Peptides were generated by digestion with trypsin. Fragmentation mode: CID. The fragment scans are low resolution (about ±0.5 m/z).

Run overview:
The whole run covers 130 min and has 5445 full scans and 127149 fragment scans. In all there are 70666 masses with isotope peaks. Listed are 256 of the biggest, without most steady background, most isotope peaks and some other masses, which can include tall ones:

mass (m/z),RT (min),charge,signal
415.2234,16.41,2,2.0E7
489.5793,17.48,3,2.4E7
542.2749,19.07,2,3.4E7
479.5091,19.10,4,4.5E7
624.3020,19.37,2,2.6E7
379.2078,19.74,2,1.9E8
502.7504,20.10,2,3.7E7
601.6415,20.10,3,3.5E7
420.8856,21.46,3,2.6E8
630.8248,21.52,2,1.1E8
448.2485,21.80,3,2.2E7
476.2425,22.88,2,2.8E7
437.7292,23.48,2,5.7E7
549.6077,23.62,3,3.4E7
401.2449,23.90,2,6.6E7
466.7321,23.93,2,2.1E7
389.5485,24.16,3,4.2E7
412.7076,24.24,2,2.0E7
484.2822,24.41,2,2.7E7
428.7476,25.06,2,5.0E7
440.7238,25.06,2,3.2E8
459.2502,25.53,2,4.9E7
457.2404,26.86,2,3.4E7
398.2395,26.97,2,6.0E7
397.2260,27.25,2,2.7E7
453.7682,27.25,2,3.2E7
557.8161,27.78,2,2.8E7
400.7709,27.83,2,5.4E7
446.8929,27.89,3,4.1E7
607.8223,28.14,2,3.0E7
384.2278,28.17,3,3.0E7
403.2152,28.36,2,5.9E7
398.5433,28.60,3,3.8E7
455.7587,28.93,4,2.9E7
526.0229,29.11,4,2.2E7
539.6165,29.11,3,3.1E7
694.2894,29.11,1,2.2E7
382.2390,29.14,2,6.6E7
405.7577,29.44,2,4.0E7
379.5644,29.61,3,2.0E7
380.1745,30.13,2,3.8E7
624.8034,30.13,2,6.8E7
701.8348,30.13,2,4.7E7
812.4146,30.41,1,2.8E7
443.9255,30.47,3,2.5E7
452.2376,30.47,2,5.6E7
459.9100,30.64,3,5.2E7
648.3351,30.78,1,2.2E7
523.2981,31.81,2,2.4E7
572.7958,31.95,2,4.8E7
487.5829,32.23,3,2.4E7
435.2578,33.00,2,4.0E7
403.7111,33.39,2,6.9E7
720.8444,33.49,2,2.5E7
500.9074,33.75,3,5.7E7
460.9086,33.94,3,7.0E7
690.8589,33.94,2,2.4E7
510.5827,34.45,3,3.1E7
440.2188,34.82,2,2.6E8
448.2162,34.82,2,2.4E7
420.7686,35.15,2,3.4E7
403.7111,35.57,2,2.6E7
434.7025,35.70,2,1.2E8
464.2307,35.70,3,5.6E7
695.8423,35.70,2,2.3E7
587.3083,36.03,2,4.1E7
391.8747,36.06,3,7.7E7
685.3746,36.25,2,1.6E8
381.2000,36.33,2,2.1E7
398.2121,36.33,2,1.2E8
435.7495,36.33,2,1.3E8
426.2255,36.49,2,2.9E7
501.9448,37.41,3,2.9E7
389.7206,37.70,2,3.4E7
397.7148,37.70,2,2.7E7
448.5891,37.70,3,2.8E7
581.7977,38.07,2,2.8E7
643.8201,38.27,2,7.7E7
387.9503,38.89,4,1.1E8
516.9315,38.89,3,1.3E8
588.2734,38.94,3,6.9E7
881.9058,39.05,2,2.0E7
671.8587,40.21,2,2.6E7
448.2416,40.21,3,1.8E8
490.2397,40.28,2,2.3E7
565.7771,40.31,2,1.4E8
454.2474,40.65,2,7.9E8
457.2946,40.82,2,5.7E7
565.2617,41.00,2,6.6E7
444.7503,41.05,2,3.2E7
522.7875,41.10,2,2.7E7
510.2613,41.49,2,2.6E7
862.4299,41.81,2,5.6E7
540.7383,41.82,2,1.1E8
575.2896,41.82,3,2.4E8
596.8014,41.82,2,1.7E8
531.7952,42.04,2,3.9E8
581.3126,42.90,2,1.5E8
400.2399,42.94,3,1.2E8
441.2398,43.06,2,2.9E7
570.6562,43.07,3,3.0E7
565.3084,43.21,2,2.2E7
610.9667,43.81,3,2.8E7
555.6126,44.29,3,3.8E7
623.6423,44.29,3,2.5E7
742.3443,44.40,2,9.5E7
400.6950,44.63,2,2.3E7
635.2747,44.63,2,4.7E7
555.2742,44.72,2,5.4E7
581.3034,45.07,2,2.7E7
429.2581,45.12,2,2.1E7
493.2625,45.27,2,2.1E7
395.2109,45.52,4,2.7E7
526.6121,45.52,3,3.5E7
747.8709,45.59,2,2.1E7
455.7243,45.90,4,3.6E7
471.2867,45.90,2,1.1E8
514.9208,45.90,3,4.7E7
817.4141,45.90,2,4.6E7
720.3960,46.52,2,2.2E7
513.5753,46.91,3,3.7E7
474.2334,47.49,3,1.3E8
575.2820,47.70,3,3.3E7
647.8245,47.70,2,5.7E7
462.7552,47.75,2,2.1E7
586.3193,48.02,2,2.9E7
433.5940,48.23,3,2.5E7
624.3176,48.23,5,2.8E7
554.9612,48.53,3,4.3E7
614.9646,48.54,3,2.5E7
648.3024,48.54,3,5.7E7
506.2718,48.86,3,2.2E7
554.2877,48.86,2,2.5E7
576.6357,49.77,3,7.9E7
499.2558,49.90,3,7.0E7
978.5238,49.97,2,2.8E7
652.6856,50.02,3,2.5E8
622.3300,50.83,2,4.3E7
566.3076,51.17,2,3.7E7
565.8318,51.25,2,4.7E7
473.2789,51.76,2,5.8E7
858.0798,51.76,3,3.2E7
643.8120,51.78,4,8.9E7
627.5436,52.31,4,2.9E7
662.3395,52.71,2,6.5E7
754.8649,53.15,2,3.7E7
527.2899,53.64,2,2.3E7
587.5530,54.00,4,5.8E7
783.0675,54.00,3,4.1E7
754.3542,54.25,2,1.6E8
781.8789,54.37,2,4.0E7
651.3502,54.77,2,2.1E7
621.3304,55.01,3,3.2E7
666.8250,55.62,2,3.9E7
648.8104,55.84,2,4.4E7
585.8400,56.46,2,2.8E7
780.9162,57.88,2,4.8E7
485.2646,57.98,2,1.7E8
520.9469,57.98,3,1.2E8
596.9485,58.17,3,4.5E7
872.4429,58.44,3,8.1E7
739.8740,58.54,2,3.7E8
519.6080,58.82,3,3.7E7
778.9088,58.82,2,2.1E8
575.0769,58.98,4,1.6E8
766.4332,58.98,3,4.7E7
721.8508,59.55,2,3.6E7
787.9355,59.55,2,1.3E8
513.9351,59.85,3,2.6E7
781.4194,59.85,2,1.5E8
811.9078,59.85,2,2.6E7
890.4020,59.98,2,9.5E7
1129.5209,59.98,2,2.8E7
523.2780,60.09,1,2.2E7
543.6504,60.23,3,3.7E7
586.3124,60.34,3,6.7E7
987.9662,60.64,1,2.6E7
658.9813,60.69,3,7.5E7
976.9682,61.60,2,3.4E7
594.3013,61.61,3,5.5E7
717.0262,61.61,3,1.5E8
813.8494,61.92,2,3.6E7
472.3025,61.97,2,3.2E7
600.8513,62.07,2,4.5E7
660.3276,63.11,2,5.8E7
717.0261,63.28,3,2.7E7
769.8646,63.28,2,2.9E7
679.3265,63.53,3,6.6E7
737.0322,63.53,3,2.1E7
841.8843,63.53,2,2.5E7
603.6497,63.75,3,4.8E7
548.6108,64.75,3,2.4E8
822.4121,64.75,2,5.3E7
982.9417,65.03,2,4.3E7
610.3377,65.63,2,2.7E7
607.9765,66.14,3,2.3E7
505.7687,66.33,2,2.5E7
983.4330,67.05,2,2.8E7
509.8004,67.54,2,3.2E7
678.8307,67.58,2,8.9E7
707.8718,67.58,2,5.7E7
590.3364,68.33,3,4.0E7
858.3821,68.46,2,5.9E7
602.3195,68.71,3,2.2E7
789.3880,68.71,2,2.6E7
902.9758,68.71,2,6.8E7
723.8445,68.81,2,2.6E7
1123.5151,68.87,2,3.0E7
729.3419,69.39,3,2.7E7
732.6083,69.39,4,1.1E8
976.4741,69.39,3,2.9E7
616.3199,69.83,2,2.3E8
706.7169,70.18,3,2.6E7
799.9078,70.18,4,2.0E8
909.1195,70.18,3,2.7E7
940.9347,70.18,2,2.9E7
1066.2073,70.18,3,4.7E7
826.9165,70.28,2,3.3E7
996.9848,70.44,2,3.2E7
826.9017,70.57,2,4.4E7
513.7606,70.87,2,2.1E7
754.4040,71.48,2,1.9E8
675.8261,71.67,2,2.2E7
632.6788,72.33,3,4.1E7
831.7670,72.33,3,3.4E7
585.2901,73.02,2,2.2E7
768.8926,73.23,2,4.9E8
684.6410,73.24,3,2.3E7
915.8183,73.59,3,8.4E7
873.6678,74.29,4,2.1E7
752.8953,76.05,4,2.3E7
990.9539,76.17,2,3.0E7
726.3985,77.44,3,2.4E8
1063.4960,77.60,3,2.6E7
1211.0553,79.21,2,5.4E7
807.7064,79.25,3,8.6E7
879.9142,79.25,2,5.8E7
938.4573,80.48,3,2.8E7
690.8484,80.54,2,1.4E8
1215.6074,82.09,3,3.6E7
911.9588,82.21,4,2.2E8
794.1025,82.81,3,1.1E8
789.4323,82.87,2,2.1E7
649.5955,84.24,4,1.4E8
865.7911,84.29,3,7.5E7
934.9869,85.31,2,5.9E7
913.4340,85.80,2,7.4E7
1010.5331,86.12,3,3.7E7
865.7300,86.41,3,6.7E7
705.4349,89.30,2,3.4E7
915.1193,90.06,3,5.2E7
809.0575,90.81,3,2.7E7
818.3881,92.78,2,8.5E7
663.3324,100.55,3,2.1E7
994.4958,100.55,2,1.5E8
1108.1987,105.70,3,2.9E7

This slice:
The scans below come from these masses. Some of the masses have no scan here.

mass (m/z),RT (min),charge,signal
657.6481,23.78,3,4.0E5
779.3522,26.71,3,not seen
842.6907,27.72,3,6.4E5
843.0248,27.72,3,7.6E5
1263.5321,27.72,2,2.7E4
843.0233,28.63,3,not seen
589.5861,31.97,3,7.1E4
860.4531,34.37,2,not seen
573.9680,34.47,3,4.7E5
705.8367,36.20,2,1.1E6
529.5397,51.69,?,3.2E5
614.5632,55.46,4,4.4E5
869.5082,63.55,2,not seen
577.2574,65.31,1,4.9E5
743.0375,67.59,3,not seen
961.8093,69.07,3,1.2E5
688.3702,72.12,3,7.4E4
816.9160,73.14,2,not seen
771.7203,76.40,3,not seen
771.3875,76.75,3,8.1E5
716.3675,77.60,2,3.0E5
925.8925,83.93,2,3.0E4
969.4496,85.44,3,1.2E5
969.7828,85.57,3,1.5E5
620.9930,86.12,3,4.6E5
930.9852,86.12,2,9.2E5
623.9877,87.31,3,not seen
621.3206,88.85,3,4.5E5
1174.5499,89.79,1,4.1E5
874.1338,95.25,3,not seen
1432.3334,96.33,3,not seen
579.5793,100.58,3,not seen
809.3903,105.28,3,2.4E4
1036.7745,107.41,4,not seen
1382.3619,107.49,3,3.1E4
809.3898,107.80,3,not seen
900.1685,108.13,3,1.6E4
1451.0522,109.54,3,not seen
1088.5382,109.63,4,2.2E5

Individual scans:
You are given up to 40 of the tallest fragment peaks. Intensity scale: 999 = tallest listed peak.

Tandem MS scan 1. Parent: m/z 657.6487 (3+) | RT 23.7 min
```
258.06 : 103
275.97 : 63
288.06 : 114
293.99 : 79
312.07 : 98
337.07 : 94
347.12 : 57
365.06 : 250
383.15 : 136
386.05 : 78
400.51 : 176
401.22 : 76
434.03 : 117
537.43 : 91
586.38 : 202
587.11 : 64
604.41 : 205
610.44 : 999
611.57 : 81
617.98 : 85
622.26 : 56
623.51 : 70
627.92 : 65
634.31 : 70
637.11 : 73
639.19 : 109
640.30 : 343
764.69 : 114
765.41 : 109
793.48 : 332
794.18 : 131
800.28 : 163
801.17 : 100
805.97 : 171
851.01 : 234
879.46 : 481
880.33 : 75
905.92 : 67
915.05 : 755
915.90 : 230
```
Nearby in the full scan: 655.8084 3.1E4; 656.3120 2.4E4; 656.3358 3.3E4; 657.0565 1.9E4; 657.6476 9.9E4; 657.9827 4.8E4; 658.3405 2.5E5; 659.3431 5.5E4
Peptide candidates:
  AAAGDGPSASEKEPSAPATEK [90%]
Fragment ions: y19+++ = 610.44, y19++ = 915.05, y18++ = 879.46, y16++ = 793.48, y17++ = 851.01, b13++ = 586.38, y8 = 800.28, y15++ = 764.69, y2-H2O = 258.06, y8 isotope = 801.17, b5 = 386.05, y19-H2O++ = 905.92, y2 = 275.97

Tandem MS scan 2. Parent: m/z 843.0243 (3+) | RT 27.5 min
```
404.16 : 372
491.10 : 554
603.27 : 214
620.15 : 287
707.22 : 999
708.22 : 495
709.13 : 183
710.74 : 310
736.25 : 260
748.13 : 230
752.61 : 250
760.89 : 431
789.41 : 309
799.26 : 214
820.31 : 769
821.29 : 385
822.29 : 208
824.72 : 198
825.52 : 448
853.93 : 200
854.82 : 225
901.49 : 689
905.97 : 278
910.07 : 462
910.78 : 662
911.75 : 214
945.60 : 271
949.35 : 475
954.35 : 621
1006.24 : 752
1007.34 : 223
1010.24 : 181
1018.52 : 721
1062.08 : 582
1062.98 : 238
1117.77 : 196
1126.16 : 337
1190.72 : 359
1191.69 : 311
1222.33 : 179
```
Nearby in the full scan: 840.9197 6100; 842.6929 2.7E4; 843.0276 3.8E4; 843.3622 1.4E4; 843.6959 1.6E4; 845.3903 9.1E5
Peptide candidates:
  SGENEAQKEDSEDTGELSESQEK isolated at M+1 [90%]
Fragment ions: y6 = 707.22, y7 = 820.31, y9 = 1006.24, b19++ = 1018.52, b17++ = 910.78, b18++ = 954.35, b20++ = 1062.08, y4 = 491.10, y6 isotope = 708.22, y8 = 949.35, b14++ = 760.89, y7 isotope = 821.29, y3 = 404.16, b22++ = 1190.72, b21++ = 1126.16, b13++ or y13-H2O++ = 710.74, b15++ = 789.41, y5 = 620.15, y16++ = 905.97, y9 isotope = 1007.34, b16++ = 853.93, y11 = 1222.33

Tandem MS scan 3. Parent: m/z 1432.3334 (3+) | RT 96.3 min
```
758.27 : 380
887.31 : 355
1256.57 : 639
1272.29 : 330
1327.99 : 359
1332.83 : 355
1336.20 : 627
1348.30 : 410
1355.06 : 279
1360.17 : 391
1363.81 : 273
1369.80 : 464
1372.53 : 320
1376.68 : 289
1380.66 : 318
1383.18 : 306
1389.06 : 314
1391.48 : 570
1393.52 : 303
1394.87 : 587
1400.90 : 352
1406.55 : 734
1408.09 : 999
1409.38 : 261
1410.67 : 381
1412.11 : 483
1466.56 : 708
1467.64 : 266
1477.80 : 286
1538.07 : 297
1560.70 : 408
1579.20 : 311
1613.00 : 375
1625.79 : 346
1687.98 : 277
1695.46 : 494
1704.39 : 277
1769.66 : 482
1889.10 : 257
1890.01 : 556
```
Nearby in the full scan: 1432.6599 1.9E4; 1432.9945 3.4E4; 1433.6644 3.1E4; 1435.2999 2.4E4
Peptide candidates:
  EMQENDASMQNVVFDYLHATAFQGTPLAQAVEGPSENVR isolated at M+1 [75%]
  EMQEN(+0.98)DASMQNVVFDYLHATAFQGTPLAQAVEGPSENVR [5%]
Deamidation and a 13C precursor both add about 1 Da.
Fragment ions, assuming the first: y14 = 1466.56, y12 = 1256.57, y25++ = 1336.20, y31++ = 1695.46, y13 = 1369.80, y7 = 758.27, y8 = 887.31, y38+++ = 1389.06, b24-H2O++ = 1355.06, b31++ = 1704.39, b24++ = 1363.81, y14 isotope = 1467.64, y26++ = 1409.38, y35++ or b35++ = 1889.10

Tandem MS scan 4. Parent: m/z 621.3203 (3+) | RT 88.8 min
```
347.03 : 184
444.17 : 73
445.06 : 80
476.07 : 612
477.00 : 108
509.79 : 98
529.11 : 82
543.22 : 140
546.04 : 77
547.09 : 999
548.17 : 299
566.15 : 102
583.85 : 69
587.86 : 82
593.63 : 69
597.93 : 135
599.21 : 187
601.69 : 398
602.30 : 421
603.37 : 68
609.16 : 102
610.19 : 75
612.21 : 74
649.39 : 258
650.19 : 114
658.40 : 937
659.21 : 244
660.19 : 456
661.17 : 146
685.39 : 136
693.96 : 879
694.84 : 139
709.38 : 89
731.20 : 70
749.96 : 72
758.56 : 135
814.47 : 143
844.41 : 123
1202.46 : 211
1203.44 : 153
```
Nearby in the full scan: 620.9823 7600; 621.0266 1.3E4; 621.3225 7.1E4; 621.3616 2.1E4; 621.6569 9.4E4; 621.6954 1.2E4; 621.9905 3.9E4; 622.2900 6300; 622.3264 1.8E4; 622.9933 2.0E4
Peptide candidates:
  FSPLTANLMNLLAEN(+0.98)GR [90%]
Fragment ions: y5 = 547.09, b12++ = 658.40, b13++ = 693.96, y4 = 476.07, y6 = 660.19, b11++ = 602.30, y5 isotope = 548.17, b12-H2O++ = 649.39, b11 = 1202.46, b6-H2O = 599.21, y3 = 347.03, b11 isotope = 1203.44, y6 isotope = 661.17, y15++ = 814.47, b14++ = 758.56, b8 or b16++ = 844.41, y4 isotope = 477.00, y10++ = 566.15, y9++ = 509.79, y13++ = 709.38, y5-H2O = 529.11, b4 = 445.06, b5 = 546.04, y8++ = 444.17, b7 = 731.20

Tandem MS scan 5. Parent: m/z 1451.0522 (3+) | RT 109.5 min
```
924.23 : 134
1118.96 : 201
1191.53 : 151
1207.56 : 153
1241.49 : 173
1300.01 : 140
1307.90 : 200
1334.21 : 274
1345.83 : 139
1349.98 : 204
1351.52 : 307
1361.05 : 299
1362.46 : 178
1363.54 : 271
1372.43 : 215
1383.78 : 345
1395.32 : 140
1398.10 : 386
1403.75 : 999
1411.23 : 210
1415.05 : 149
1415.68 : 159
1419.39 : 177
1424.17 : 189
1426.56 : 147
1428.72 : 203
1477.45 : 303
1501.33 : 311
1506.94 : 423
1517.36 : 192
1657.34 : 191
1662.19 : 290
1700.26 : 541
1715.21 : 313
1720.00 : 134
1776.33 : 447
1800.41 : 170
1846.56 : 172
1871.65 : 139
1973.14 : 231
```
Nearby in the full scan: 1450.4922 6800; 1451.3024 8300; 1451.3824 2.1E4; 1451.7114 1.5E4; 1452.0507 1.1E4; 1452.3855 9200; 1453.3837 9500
Peptide candidates:
  AAPFNNWLDGAIEDLQDVWLVHSVEETQSLLTAHEQFK [60%]
Fragment ions: y36+++ = 1403.75, y31++ = 1776.33, y29++ = 1662.19, y24++ = 1419.39, y21++ = 1241.49, y20++ = 1191.53, y16++ = 924.23

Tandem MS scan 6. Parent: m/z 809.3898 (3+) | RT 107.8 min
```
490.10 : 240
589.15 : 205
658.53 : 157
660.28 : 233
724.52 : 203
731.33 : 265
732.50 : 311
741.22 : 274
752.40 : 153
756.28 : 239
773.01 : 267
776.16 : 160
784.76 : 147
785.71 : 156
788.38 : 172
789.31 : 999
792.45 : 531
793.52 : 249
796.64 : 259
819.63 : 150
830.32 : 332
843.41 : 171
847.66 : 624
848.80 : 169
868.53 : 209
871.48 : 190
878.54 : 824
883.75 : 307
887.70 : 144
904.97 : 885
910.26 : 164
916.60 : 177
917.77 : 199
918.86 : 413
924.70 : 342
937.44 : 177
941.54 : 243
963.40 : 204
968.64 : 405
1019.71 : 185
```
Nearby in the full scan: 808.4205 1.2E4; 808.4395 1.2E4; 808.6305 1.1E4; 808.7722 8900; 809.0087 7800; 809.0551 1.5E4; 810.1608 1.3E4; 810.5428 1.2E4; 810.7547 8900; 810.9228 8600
Peptide candidates: not identified

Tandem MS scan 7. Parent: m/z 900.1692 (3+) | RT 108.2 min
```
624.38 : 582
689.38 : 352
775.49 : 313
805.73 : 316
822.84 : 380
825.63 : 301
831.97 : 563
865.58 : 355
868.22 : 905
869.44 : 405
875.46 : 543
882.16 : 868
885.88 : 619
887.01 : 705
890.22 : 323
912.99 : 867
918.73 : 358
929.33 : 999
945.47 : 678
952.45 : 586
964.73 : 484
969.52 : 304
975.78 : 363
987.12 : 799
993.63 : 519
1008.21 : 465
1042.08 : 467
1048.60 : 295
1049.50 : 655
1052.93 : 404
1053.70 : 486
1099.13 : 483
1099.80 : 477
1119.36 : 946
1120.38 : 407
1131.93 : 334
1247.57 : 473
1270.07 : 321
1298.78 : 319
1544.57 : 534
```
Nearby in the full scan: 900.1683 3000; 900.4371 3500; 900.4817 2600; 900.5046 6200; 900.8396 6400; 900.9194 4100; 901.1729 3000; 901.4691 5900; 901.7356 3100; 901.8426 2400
Peptide candidates:
  ISTSLPVLDLIDAIQPGSINYDLLK [60%]
Fragment ions: y10 = 1119.36, y16++ = 887.01, y20++ = 1099.13, y11 = 1247.57, y10 isotope = 1120.38

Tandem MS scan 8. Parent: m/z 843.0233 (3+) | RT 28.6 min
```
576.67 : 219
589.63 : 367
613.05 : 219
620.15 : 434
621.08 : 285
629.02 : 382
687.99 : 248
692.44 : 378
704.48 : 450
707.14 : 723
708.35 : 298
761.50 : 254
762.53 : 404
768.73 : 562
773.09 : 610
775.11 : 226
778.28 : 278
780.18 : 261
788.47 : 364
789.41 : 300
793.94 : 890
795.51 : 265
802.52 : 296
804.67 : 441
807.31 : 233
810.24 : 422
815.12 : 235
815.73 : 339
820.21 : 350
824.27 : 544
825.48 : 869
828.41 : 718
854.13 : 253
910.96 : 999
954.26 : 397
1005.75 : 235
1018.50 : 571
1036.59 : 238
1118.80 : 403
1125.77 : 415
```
Peptide candidates:
  SGENEAQKEDSEDTGELSESQEK isolated at M+1 [40%]
  SGEN(+0.98)EAQKEDSEDTGELSESQEK [10%]
  SGENEAQ(+0.98)KEDSEDTGELSESQEK [5%]
Fragment ions, assuming the first: y6 = 707.14, b19++ = 1018.50, y5 = 620.15, b21++ = 1125.77, b18++ = 954.26, y7 = 820.21, b15-H2O++ = 780.18, b16++ = 854.13, y18++ = 1005.75

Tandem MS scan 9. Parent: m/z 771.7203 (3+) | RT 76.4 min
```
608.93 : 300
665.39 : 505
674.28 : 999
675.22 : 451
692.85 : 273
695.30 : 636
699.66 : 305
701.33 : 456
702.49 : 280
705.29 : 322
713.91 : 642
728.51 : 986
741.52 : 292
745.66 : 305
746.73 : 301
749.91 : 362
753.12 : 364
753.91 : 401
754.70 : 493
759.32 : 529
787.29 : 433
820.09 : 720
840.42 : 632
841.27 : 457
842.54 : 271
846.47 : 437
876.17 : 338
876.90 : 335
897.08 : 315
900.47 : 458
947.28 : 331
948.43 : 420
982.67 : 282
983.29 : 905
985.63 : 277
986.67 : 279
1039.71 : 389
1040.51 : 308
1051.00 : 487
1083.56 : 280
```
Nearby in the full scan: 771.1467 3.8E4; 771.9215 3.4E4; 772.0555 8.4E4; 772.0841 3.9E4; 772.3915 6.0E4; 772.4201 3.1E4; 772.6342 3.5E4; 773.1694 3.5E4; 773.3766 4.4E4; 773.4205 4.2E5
Peptide candidates: unidentified

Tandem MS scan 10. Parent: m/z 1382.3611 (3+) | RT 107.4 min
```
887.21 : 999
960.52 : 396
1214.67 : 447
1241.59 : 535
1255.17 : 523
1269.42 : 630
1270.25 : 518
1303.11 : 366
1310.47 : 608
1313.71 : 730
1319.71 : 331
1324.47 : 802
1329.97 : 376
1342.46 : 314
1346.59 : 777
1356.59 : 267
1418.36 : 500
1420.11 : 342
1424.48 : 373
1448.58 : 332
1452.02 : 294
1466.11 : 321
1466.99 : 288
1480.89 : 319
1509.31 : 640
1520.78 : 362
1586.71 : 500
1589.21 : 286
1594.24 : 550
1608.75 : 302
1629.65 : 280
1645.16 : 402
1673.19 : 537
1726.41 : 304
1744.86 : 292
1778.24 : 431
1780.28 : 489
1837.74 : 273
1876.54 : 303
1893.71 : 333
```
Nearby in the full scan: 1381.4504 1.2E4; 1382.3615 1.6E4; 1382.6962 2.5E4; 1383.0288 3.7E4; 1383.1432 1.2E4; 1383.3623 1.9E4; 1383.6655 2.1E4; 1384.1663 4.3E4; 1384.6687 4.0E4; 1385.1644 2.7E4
Peptide candidates:
  NPFLITDEVVDYISGGGFSN(+0.98)VFPRPPYQEEAVAQFLK [40%]
  NPFLITDEVVDYISGGGFSNVFPRPPYQEEAVAQ(+0.98)FLK [20%]
  NPFLITDEVVDYISGGGFSNVFPRPPYQ(+0.98)EEAVAQFLK [15%]
These differ only in where the modification sits.
Fragment ions, assuming the first: y15++ = 887.21, y24++ or b24++ = 1313.71, y27++ = 1509.31, y30++ = 1673.19, y22++ = 1241.59, y16++ = 960.52, y29++ = 1608.75, y26++ = 1452.02, y33++ = 1837.74

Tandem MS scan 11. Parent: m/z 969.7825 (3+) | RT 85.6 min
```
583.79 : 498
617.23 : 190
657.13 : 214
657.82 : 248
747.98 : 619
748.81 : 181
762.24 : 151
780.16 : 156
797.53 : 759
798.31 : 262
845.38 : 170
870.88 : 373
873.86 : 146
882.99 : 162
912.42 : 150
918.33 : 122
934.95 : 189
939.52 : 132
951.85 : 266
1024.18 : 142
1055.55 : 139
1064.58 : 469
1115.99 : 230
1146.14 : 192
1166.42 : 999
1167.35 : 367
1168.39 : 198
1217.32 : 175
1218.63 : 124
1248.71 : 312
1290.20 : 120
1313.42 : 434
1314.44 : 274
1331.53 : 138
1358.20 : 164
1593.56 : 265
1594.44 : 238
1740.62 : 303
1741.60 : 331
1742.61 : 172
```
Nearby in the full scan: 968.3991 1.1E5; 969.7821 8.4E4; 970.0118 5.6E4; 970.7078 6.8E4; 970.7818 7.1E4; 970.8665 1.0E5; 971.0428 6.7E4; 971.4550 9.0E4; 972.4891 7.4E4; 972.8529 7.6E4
Peptide candidates:
  VGVDPDQETYINYVFPC(+57.02)FDSAQSVR isolated at M+1 [60%]
Fragment ions: y10 = 1166.42, b14++ = 797.53, b13++ = 747.98, y10++ = 583.79, y11 = 1313.42, b15++ = 870.88, y10 isotope = 1167.35, b15 isotope = 1741.60, b15 = 1740.62, y11 isotope = 1314.44, b14 = 1593.56, b14 isotope = 1594.44, y11++ or b12-H2O++ = 657.13, b11 = 1217.32, y14++ = 845.38, y7 = 762.24, b12 = 1331.53

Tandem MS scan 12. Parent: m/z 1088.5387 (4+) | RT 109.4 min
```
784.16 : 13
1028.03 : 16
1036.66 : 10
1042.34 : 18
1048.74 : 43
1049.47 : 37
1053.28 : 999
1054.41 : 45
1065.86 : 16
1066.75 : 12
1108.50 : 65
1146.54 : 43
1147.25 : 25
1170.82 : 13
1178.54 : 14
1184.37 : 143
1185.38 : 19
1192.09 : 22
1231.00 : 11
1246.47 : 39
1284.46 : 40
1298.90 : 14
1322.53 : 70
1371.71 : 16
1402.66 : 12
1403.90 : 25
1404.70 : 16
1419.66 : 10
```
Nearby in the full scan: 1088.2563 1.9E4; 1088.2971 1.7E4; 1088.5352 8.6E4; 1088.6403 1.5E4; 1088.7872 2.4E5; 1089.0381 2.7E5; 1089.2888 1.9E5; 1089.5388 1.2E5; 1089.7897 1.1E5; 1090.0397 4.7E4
Peptide candidates:
  AAPFNNWLDGAIEDLQDVWLVHSVEETQSLLTAHEQFK [90%]
Fragment ions: y31+++ or b21++ = 1184.37, y34+++ = 1322.53, y29+++ = 1108.50, y32+++ = 1246.47, y36+++ = 1403.90, y20++ = 1192.09

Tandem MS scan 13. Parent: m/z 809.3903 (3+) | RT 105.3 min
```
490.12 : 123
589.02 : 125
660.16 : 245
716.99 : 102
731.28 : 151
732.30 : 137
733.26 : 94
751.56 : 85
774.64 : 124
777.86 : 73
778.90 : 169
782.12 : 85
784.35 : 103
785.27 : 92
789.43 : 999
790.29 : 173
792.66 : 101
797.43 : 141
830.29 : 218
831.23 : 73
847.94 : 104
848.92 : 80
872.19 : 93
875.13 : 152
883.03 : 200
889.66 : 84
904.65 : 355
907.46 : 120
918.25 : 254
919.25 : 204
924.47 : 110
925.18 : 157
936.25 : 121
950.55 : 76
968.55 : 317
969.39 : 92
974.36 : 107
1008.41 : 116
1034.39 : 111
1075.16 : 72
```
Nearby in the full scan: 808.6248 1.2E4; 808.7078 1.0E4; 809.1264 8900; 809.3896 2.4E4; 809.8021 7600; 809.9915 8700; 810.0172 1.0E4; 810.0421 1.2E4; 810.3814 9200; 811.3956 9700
Peptide candidates:
  TASEMVLADDNFSTIVAAVEEGR isolated at M+1 [90%]
Fragment ions: b15-H2O++ = 789.43, b19++ = 968.55, b9 = 918.25, y6 = 660.16, y8 = 830.29, y7 = 731.28, y5 = 589.02, y4 = 490.12, b16++ = 847.94, y8 isotope = 831.23, y20-NH3++ = 1075.16

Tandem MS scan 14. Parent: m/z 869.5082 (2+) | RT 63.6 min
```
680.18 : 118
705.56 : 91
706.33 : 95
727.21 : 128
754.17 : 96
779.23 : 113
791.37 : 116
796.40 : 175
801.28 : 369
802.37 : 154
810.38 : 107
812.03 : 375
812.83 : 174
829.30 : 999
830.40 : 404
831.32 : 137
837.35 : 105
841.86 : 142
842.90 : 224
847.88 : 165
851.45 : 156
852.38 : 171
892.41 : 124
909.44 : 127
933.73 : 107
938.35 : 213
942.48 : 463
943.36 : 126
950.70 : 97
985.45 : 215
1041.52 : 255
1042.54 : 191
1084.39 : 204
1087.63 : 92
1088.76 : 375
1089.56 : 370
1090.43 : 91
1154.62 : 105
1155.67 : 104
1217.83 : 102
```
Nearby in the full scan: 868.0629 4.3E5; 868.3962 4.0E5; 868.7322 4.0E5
Peptide candidates:
  VGEALNLVIPFQGKPR [85%]
Fragment ions: y7 = 829.30, y8 = 942.48, y7 isotope = 830.40, y9 = 1041.52, y9 isotope = 1042.54, b8 = 796.40, b9 = 909.44, y8 isotope = 943.36, b9-NH3 = 892.41, y14++ = 791.37, y10 = 1154.62

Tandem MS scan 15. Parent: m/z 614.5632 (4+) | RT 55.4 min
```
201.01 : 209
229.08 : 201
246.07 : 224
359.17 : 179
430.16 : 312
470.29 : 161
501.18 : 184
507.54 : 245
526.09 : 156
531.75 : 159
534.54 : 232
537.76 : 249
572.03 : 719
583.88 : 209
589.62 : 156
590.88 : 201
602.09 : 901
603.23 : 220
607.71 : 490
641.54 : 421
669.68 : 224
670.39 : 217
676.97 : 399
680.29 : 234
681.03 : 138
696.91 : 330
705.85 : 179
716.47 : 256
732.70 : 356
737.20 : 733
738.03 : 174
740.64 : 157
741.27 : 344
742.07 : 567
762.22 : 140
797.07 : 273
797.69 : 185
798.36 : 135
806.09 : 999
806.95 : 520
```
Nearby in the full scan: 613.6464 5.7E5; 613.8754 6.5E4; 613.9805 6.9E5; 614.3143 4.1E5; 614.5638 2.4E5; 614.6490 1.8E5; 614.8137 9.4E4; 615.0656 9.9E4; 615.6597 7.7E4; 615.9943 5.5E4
Peptide candidates: not identified

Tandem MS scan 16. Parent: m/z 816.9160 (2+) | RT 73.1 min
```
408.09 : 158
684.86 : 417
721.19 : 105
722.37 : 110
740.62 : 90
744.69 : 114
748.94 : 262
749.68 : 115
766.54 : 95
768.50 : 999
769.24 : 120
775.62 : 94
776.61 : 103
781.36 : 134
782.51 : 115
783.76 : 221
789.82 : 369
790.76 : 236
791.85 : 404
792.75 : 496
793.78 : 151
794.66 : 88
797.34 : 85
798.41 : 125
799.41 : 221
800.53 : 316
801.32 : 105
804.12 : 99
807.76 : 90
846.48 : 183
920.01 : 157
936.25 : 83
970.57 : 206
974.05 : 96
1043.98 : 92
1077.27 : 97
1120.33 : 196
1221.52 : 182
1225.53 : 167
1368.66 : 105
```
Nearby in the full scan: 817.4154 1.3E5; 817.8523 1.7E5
Peptide candidates:
  TYFTN(+0.98)NVATLVFNK [50%]
  TYFTNN(+0.98)VATLVFNK [40%]
These differ only in where the modification sits.
Fragment ions, assuming the first: y12++ = 684.86, y11 = 1221.52, b11 = 1225.53, y3 = 408.09, y6 = 721.19, y12 = 1368.66, y13++ = 766.54, parent-H2O++ = 807.76

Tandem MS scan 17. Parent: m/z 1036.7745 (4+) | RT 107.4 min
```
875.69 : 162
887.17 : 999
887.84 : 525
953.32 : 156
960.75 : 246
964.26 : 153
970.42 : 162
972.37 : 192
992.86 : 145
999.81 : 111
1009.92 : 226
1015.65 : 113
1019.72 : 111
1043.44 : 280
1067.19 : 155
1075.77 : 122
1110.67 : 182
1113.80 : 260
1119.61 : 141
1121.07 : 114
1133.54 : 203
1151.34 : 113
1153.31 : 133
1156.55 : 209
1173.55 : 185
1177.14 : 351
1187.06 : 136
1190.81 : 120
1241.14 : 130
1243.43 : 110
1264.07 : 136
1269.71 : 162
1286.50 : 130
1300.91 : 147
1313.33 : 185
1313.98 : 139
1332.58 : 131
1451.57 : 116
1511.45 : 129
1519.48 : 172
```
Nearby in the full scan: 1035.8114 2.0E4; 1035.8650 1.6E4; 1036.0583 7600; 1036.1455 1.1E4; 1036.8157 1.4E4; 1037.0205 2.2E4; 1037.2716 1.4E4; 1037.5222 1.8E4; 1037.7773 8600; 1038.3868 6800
Peptide candidates:
  NPFLITDEVVDYISGGGFSNVFPRPPYQEEAVAQFLK [90%]
Fragment ions: y15++ = 887.17, y16++ = 960.75, y24++ or b24++ = 1313.33, y19++ or b10-H2O = 1110.67, y23++ = 1269.71, y18++ = 1067.19, y22++ = 1241.14, y26++ = 1451.57, b11 = 1243.43

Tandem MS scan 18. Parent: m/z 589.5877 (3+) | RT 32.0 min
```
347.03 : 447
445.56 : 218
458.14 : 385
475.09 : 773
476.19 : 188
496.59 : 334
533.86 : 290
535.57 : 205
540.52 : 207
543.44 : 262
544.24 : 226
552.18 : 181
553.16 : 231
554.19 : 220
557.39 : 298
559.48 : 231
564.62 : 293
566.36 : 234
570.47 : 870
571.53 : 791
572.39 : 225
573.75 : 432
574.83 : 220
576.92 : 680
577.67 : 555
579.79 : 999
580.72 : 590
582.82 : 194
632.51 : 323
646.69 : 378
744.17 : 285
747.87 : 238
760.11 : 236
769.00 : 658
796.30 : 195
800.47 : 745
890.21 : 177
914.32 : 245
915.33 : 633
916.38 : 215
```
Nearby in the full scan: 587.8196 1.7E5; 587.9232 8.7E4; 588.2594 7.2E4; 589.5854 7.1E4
Peptide candidates:
  TEC(+57.02)RDIDEC(+57.02)LQN(+0.98)GR [85%]
Fragment ions: y4 = 475.09, y12++ = 769.00, y3 = 347.03, b10++ = 646.69, y8++ = 496.59, y9++ = 553.16, b7++ = 445.56, y4 isotope = 476.19, b7 = 890.21

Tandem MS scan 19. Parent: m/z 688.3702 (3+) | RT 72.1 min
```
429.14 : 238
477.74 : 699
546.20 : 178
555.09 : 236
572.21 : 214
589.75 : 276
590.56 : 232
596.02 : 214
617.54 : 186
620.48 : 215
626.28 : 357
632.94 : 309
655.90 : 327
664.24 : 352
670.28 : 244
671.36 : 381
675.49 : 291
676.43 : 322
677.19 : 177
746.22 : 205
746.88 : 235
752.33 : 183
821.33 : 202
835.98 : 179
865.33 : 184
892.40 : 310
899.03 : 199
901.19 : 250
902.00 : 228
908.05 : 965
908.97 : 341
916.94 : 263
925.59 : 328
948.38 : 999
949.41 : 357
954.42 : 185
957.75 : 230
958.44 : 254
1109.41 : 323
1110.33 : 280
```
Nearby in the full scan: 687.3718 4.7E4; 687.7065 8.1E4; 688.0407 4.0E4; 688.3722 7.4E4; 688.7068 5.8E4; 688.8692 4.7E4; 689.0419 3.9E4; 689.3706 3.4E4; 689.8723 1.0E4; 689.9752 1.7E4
Peptide candidates:
  TFYGLHQDFPSVVVVGLGK [75%]
Fragment ions: y17++ = 908.05, y10++ = 477.74, y7 = 671.36, b9 = 1109.41, b9 isotope = 1110.33, y9++ = 429.14, y6 = 572.21, b13++ = 746.22, y17-H2O++ = 899.03, y10 = 954.42

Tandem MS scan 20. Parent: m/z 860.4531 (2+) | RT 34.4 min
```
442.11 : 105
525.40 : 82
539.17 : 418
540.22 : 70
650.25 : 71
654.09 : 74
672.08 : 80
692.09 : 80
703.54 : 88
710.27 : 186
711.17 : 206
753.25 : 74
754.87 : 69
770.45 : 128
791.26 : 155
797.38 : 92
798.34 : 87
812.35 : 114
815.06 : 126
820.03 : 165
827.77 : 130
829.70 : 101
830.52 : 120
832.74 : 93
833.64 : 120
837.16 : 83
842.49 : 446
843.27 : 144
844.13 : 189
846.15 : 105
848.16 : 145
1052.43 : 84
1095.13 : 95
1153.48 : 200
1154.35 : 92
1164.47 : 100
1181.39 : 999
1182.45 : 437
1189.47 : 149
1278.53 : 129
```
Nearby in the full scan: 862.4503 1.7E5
Peptide candidates:
  RAPAEEVGIEEPPPTK [90%]
Fragment ions: b11 = 1181.39, b11 isotope = 1182.45, y5 = 539.17, a11 = 1153.48, b12 = 1278.53, y4 = 442.11, b11-NH3 = 1164.47, y7 = 797.38, b10 = 1052.43, b7 = 753.25, b6 = 654.09, y6-H2O = 650.25, y5 isotope = 540.22

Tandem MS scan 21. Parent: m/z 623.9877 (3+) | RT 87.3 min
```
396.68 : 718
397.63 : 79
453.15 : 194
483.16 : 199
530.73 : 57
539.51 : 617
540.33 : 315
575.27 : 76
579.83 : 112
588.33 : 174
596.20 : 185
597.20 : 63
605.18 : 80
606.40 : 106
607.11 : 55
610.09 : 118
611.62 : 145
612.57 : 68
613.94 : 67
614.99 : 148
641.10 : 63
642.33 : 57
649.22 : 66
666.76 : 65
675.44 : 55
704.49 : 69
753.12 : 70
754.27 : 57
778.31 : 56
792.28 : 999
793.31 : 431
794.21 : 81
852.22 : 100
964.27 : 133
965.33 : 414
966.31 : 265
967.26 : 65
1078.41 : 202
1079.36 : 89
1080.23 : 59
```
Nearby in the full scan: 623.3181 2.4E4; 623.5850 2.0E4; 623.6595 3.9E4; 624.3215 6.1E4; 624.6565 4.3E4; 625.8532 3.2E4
Peptide candidates:
  LAMQ(+0.98)EFMILPVGASSFK [90%]
Fragment ions: y8 = 792.28, y8++ = 396.68, b9++ = 539.51, y8 isotope = 793.31, b8 = 965.33, b8 isotope = 966.31, b9 = 1078.41, b8++ = 483.16, y9++ = 453.15, y6 = 596.20, b10++ = 588.33, b7 = 852.22, b9 isotope = 1079.36, y11++ = 575.27, y12++ = 649.22, y6 isotope = 597.20, b9-H2O++ = 530.73, y14++ = 778.31

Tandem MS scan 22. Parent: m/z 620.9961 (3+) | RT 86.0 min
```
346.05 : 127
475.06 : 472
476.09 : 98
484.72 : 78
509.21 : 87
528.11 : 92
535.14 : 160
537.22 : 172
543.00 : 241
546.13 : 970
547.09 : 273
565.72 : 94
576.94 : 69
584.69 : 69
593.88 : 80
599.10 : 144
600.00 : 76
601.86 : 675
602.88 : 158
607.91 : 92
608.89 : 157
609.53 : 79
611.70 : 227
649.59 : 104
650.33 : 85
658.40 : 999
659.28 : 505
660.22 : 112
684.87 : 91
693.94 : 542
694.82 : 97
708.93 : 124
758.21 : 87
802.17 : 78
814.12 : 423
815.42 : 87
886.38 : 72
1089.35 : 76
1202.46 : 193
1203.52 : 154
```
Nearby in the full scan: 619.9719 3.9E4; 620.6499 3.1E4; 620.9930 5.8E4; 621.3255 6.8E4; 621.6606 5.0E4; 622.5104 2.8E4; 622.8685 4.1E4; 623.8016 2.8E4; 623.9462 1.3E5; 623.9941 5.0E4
Compared with scan 4, the neutral mass is about 0.97 Da lighter. The peaks in common include that scan's b11, b11++, b13++, b14++, y10++, y13++ and y15++.
Peptide candidates:
  FSPLTANLMNLLAENGR [90%]
Fragment ions: y12++ or b12++ = 658.40, y5 or b5 = 546.13, b11++ = 601.86, b13++ = 693.94, y4 = 475.06, y15++ = 814.12, b11 = 1202.46, b11 isotope = 1203.52, b6-H2O = 599.10, y3 = 346.05, y13++ = 708.93, y4 isotope = 476.09, y10++ = 565.72, b5-H2O or y5-H2O = 528.11, b13-H2O++ = 684.87, b15++ = 815.42, y9++ = 509.21, b14++ = 758.21, b10 = 1089.35, y8 = 886.38

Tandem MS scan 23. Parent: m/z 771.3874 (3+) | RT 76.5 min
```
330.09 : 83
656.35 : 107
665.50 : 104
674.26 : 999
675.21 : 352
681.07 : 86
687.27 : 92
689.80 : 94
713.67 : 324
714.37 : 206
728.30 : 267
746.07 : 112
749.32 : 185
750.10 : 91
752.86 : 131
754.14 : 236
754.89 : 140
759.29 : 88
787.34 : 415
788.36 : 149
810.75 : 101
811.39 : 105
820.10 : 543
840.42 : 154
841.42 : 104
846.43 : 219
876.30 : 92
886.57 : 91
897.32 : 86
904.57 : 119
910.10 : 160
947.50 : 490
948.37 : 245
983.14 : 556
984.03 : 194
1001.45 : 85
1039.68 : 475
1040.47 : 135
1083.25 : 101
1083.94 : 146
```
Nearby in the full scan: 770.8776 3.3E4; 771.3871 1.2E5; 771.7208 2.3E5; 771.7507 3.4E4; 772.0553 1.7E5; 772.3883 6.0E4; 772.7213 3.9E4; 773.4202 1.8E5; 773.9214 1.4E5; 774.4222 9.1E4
Peptide candidates:
  FSIASDYRLEEDVLPEMGIK [99%]
Fragment ions: y6 = 674.26, y17++ = 983.14, b14++ = 820.10, y16++ = 947.50, y18++ = 1039.68, y7 = 787.34, y6 isotope = 675.21, b12++ = 713.67, y14++ = 846.43, y7 isotope = 788.36, b19++ = 1083.94, b11++ or y6-H2O = 656.35, y19++ = 1083.25, y8 = 886.57, y9 = 1001.45, b3-H2O = 330.09

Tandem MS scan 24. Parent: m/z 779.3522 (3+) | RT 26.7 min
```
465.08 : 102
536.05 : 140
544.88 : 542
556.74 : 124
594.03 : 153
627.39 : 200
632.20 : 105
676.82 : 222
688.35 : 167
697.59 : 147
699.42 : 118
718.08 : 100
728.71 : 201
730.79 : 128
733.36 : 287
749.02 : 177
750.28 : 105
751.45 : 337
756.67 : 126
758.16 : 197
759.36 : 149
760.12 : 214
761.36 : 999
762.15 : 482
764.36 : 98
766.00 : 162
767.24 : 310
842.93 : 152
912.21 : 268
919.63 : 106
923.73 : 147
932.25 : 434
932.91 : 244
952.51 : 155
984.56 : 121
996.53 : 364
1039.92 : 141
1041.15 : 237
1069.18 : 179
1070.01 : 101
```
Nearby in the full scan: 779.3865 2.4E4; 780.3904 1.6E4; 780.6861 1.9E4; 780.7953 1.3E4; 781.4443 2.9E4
Peptide candidates:
  AEGSQC(+57.02)SSENVVPSTDKPNSSR [90%]
Fragment ions: y10++ = 544.88, y17++ = 932.25, y18++ = 996.53, b15++ = 767.24, y6 = 688.35, y19++ = 1039.92

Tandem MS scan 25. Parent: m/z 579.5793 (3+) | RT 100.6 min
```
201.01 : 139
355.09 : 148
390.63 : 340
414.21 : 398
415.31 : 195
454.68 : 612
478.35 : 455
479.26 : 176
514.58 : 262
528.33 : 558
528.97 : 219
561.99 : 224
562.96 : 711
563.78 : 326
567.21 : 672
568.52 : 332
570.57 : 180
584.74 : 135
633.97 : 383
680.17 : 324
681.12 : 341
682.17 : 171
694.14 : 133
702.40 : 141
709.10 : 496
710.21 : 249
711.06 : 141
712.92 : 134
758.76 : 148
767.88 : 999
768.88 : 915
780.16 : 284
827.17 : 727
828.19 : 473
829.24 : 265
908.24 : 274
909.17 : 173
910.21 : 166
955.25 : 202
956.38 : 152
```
Peptide candidates:
  TVMDDFAQFLDTCCK [85%]
Fragment ions: b8++ = 454.68, b9++ = 528.33, b6 = 709.10, b7++ = 390.63, b7 = 780.16, b8 = 908.24, y9++ = 514.58, b6 isotope = 710.21, b5 = 561.99, b8 isotope = 909.17, y6 = 682.17, b6++ = 355.09, b2 = 201.01, b10++ = 584.74, y12-H2O++ = 694.14

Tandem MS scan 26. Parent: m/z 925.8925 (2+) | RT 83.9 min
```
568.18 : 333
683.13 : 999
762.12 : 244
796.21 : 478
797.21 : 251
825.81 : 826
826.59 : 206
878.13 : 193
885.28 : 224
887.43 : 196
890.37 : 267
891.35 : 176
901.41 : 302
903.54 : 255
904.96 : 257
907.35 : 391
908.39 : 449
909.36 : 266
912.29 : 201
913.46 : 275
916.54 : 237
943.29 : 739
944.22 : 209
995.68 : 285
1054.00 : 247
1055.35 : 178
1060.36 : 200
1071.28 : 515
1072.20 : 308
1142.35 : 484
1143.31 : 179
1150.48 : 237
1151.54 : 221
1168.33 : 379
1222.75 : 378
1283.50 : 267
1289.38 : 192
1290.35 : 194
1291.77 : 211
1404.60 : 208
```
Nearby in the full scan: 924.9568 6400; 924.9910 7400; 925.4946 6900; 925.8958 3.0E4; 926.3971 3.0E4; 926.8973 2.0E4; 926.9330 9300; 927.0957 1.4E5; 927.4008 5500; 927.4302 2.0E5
Peptide candidates:
  TVMDDFAQFLDTC(+57.02)C(+57.02)K [99%]
Fragment ions: y5 = 683.13, y13++ = 825.81, y7 = 943.29, y8 = 1071.28, y9 = 1142.35, y6 = 796.21, b8 = 908.39, b10 = 1168.33, y4 = 568.18, y8 isotope = 1072.20, b11 = 1283.50, b8 isotope = 909.36, y6 isotope = 797.21, b7-H2O = 762.12, b10-H2O = 1150.48, y7 isotope = 944.22, y11 = 1404.60, y10 isotope = 1290.35, y10 = 1289.38, y9 isotope = 1143.31, b9 = 1055.35

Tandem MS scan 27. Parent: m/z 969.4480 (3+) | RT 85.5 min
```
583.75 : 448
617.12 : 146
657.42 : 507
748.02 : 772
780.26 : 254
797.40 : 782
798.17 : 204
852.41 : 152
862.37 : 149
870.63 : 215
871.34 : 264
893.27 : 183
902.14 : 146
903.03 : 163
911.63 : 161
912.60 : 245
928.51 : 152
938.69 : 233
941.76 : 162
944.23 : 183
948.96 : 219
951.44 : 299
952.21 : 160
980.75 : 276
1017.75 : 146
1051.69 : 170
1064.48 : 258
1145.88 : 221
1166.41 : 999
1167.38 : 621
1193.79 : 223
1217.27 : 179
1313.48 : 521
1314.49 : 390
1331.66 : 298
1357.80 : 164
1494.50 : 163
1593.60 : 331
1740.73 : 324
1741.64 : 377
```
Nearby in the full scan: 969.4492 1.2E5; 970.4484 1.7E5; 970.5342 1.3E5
Peptide candidates:
  VGVDPDQETYINYVFPC(+57.02)FDSAQSVR [90%]
Fragment ions: y10 = 1166.41, b14++ = 797.40, b13++ = 748.02, y10 isotope = 1167.38, y11 = 1313.48, b12-H2O++ or y11++ = 657.42, y10++ = 583.75, y11 isotope = 1314.49, b15 isotope = 1741.64, b14 = 1593.60, b15 = 1740.73, b12 = 1331.66, b15++ = 871.34, b24-H2O++ = 1357.80, b13 = 1494.50, y15++ = 902.14

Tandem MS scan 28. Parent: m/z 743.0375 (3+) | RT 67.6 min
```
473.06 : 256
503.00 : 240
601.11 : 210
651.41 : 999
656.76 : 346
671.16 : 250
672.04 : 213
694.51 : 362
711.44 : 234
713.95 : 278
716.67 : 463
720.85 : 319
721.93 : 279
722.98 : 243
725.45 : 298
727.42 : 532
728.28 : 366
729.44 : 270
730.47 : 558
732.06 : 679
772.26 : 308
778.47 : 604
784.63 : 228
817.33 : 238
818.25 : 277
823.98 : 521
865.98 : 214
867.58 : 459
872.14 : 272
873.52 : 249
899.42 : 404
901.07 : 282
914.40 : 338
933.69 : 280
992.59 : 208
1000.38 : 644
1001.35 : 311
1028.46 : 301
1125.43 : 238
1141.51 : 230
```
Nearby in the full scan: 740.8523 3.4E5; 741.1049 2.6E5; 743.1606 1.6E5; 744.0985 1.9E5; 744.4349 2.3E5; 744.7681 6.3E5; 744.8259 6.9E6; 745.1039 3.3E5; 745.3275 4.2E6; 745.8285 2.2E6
Peptide candidates:
  SGVTGEQIWLQINEPTPNDK isolated at M+1 [35%]
Fragment ions: b14++ = 778.47, b12++ = 656.76, y8 = 914.40, b8 = 772.26, b13++ = 713.95, y4 = 473.06, y6 = 671.16, y13++ = 784.63

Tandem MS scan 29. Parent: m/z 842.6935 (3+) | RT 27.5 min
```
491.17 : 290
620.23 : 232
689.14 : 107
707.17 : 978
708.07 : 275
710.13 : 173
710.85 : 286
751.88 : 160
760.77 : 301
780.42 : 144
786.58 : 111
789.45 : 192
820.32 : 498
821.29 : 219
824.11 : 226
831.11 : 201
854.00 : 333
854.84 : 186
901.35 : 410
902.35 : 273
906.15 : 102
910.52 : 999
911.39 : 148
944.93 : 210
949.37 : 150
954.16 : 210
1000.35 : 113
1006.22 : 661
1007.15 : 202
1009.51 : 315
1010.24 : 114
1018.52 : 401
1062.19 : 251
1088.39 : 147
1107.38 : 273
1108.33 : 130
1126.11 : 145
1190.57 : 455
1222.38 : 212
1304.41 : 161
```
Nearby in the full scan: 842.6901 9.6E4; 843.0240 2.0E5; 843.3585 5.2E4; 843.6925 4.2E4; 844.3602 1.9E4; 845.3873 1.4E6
Peptide candidates:
  SGENEAQKEDSEDTGELSESQEK [99%]
Fragment ions: b17++ = 910.52, y6 = 707.17, y9 = 1006.22, y7 = 820.32, b22++ = 1190.57, b17-H2O++ = 901.35, b19++ = 1018.52, b16++ = 854.00, b19-H2O++ = 1009.51, b14++ = 760.77, y4 = 491.17, y6 isotope = 708.07, y10 = 1107.38, b20++ = 1062.19, y5 = 620.23, y7 isotope = 821.29, y11 = 1222.38, b18++ = 954.16, b18-H2O++ = 944.93, y9 isotope = 1007.15, b15++ = 789.45, b13++ = 710.13, b12 = 1304.41, b14-H2O++ or y20+++ = 751.88, y8 = 949.37, b10 = 1088.39, b21++ = 1126.11, b15-H2O++ = 780.42, y10 isotope = 1108.33, y6-H2O = 689.14, y16++ = 906.15

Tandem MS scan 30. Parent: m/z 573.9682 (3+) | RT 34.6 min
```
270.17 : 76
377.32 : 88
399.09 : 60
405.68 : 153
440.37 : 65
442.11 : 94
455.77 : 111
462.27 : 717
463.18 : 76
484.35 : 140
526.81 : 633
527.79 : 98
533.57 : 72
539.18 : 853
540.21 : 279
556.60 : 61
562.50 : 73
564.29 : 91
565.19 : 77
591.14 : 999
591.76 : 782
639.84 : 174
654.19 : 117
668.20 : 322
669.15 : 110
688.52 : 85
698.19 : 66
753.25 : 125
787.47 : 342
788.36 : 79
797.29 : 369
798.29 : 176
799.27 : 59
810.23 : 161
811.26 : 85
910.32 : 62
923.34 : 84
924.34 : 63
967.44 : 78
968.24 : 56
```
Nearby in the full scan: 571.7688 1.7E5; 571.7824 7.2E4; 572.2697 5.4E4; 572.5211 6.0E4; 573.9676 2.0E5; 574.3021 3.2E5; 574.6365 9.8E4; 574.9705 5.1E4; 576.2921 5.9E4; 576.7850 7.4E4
The same neutral mass as scan 20, at another charge and at about the same time. The peaks in common include that scan's b6, b7, y4, y5 and y7.
Peptide candidates:
  RAPAEEVGIEEPPPTK [99%]
Fragment ions: b11++ = 591.14, y5 = 539.18, b9++ = 462.27, b10++ = 526.81, y7 = 797.29, b15++ = 787.47, y6 = 668.20, y5 isotope = 540.21, y7 isotope = 798.29, b12++ = 639.84, b8 = 810.23, b8++ = 405.68, y9++ = 484.35, b7 = 753.25, b6 = 654.19, y8++ = 455.77, y6 isotope = 669.15, y4 = 442.11, b7++ = 377.32, b13++ = 688.52, b8 isotope = 811.26, b9 = 923.34, y9 = 967.44, y5++ = 270.17, y10++ = 533.57, y13++ = 698.19, b9 isotope = 924.34, y8 = 910.32, y7++ = 399.09

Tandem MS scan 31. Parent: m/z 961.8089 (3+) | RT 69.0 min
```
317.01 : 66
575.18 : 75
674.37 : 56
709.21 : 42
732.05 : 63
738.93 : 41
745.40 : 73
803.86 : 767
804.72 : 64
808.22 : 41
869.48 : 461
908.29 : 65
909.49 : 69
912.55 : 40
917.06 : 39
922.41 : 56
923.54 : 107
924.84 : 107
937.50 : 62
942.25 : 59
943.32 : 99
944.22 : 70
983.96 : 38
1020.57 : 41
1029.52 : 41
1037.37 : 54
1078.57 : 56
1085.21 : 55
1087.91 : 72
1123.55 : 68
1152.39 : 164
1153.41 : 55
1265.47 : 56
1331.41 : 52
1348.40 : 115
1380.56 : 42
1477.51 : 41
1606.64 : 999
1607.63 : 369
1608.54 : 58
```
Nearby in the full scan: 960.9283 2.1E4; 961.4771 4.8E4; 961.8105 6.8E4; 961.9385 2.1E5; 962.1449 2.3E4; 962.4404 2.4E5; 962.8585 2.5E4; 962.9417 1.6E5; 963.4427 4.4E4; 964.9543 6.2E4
Peptide candidates:
  GMQVHIQQIGPGMVQQIQTVC(+57.02)IEC(+57.02)K isolated at M+1 [55%]
  (+42.01)-M(+15.99)QVHIQQIGPGMVQQIQTVC(+57.02)IEC(+57.02)K [20%]
  (+42.01)-MQVHIQQIGPGM(+15.99)VQQIQTVC(+57.02)IEC(+57.02)K [10%]
Fragment ions, assuming the first: b17++ = 923.54, y16++ = 924.84, y7 = 909.49, b3 = 317.01, b8 = 922.41, b20-H2O++ = 1078.57, y8 = 1037.37, y5 = 709.21, y6 = 808.22, b14++ = 738.93

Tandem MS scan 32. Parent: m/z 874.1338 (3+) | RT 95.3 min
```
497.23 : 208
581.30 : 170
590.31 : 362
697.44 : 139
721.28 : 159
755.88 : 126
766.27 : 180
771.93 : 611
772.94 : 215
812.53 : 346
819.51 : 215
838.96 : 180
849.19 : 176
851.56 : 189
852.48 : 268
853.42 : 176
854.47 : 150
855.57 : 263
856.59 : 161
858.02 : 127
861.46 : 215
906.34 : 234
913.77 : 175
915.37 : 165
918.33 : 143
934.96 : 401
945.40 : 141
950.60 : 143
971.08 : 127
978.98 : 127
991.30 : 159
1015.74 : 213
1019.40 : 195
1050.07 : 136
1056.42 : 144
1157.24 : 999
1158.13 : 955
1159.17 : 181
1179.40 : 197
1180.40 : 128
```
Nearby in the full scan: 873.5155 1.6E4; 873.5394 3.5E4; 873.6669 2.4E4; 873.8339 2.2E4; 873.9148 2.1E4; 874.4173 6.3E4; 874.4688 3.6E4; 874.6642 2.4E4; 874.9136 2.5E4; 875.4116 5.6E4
Peptide candidates:
  LAYVAAGDLAPINAFIGGLAAQEVM(+15.99)K isolated at M+1 [25%]
Fragment ions: y10 = 1019.40, b18-H2O++ = 849.19, y6 = 721.28, b10 or y9-NH3 = 945.40, b22++ = 1050.07, b18++ = 858.02

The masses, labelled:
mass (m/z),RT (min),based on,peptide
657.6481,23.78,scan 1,AAAGDGPSASEKEPSAPATEK
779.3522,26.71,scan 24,AEGSQC(+57.02)SSENVVPSTDKPNSSR
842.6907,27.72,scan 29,SGENEAQKEDSEDTGELSESQEK
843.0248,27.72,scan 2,SGENEAQKEDSEDTGELSESQEK isolated at M+1
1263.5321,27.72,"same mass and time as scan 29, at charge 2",SGENEAQKEDSEDTGELSESQEK
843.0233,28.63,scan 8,SGENEAQKEDSEDTGELSESQEK isolated at M+1 (only a guess)
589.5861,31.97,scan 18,TEC(+57.02)RDIDEC(+57.02)LQN(+0.98)GR
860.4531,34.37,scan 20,RAPAEEVGIEEPPPTK
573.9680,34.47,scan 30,RAPAEEVGIEEPPPTK
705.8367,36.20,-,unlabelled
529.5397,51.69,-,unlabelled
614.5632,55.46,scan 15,unlabelled
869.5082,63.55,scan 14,VGEALNLVIPFQGKPR
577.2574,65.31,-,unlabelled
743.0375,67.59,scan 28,SGVTGEQIWLQINEPTPNDK isolated at M+1 (only a guess)
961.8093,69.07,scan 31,GMQVHIQQIGPGMVQQIQTVC(+57.02)IEC(+57.02)K isolated at M+1 (uncertain)
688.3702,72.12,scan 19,TFYGLHQDFPSVVVVGLGK (uncertain)
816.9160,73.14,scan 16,TYFTN(+0.98)NVATLVFNK (site uncertain)
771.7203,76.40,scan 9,unlabelled
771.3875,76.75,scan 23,FSIASDYRLEEDVLPEMGIK
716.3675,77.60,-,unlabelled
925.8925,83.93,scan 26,TVMDDFAQFLDTC(+57.02)C(+57.02)K
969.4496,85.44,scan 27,VGVDPDQETYINYVFPC(+57.02)FDSAQSVR
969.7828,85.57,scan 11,VGVDPDQETYINYVFPC(+57.02)FDSAQSVR isolated at M+1 (uncertain)
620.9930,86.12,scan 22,FSPLTANLMNLLAENGR
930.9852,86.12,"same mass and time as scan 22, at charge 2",FSPLTANLMNLLAENGR
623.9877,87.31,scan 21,LAMQ(+0.98)EFMILPVGASSFK
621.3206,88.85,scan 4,FSPLTANLMNLLAEN(+0.98)GR
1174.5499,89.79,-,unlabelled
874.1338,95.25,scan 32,LAYVAAGDLAPINAFIGGLAAQEVM(+15.99)K isolated at M+1 (only a guess)
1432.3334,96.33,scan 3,EMQENDASMQNVVFDYLHATAFQGTPLAQAVEGPSENVR isolated at M+1 (uncertain)
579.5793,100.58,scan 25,TVMDDFAQFLDTCCK
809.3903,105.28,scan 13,TASEMVLADDNFSTIVAAVEEGR isolated at M+1
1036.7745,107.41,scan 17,NPFLITDEVVDYISGGGFSNVFPRPPYQEEAVAQFLK
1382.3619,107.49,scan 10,NPFLITDEVVDYISGGGFSN(+0.98)VFPRPPYQEEAVAQFLK (only a guess)
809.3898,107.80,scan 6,unlabelled
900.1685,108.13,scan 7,ISTSLPVLDLIDAIQPGSINYDLLK (uncertain)
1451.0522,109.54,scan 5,AAPFNNWLDGAIEDLQDVWLVHSVEETQSLLTAHEQFK (uncertain)
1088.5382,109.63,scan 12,AAPFNNWLDGAIEDLQDVWLVHSVEETQSLLTAHEQFK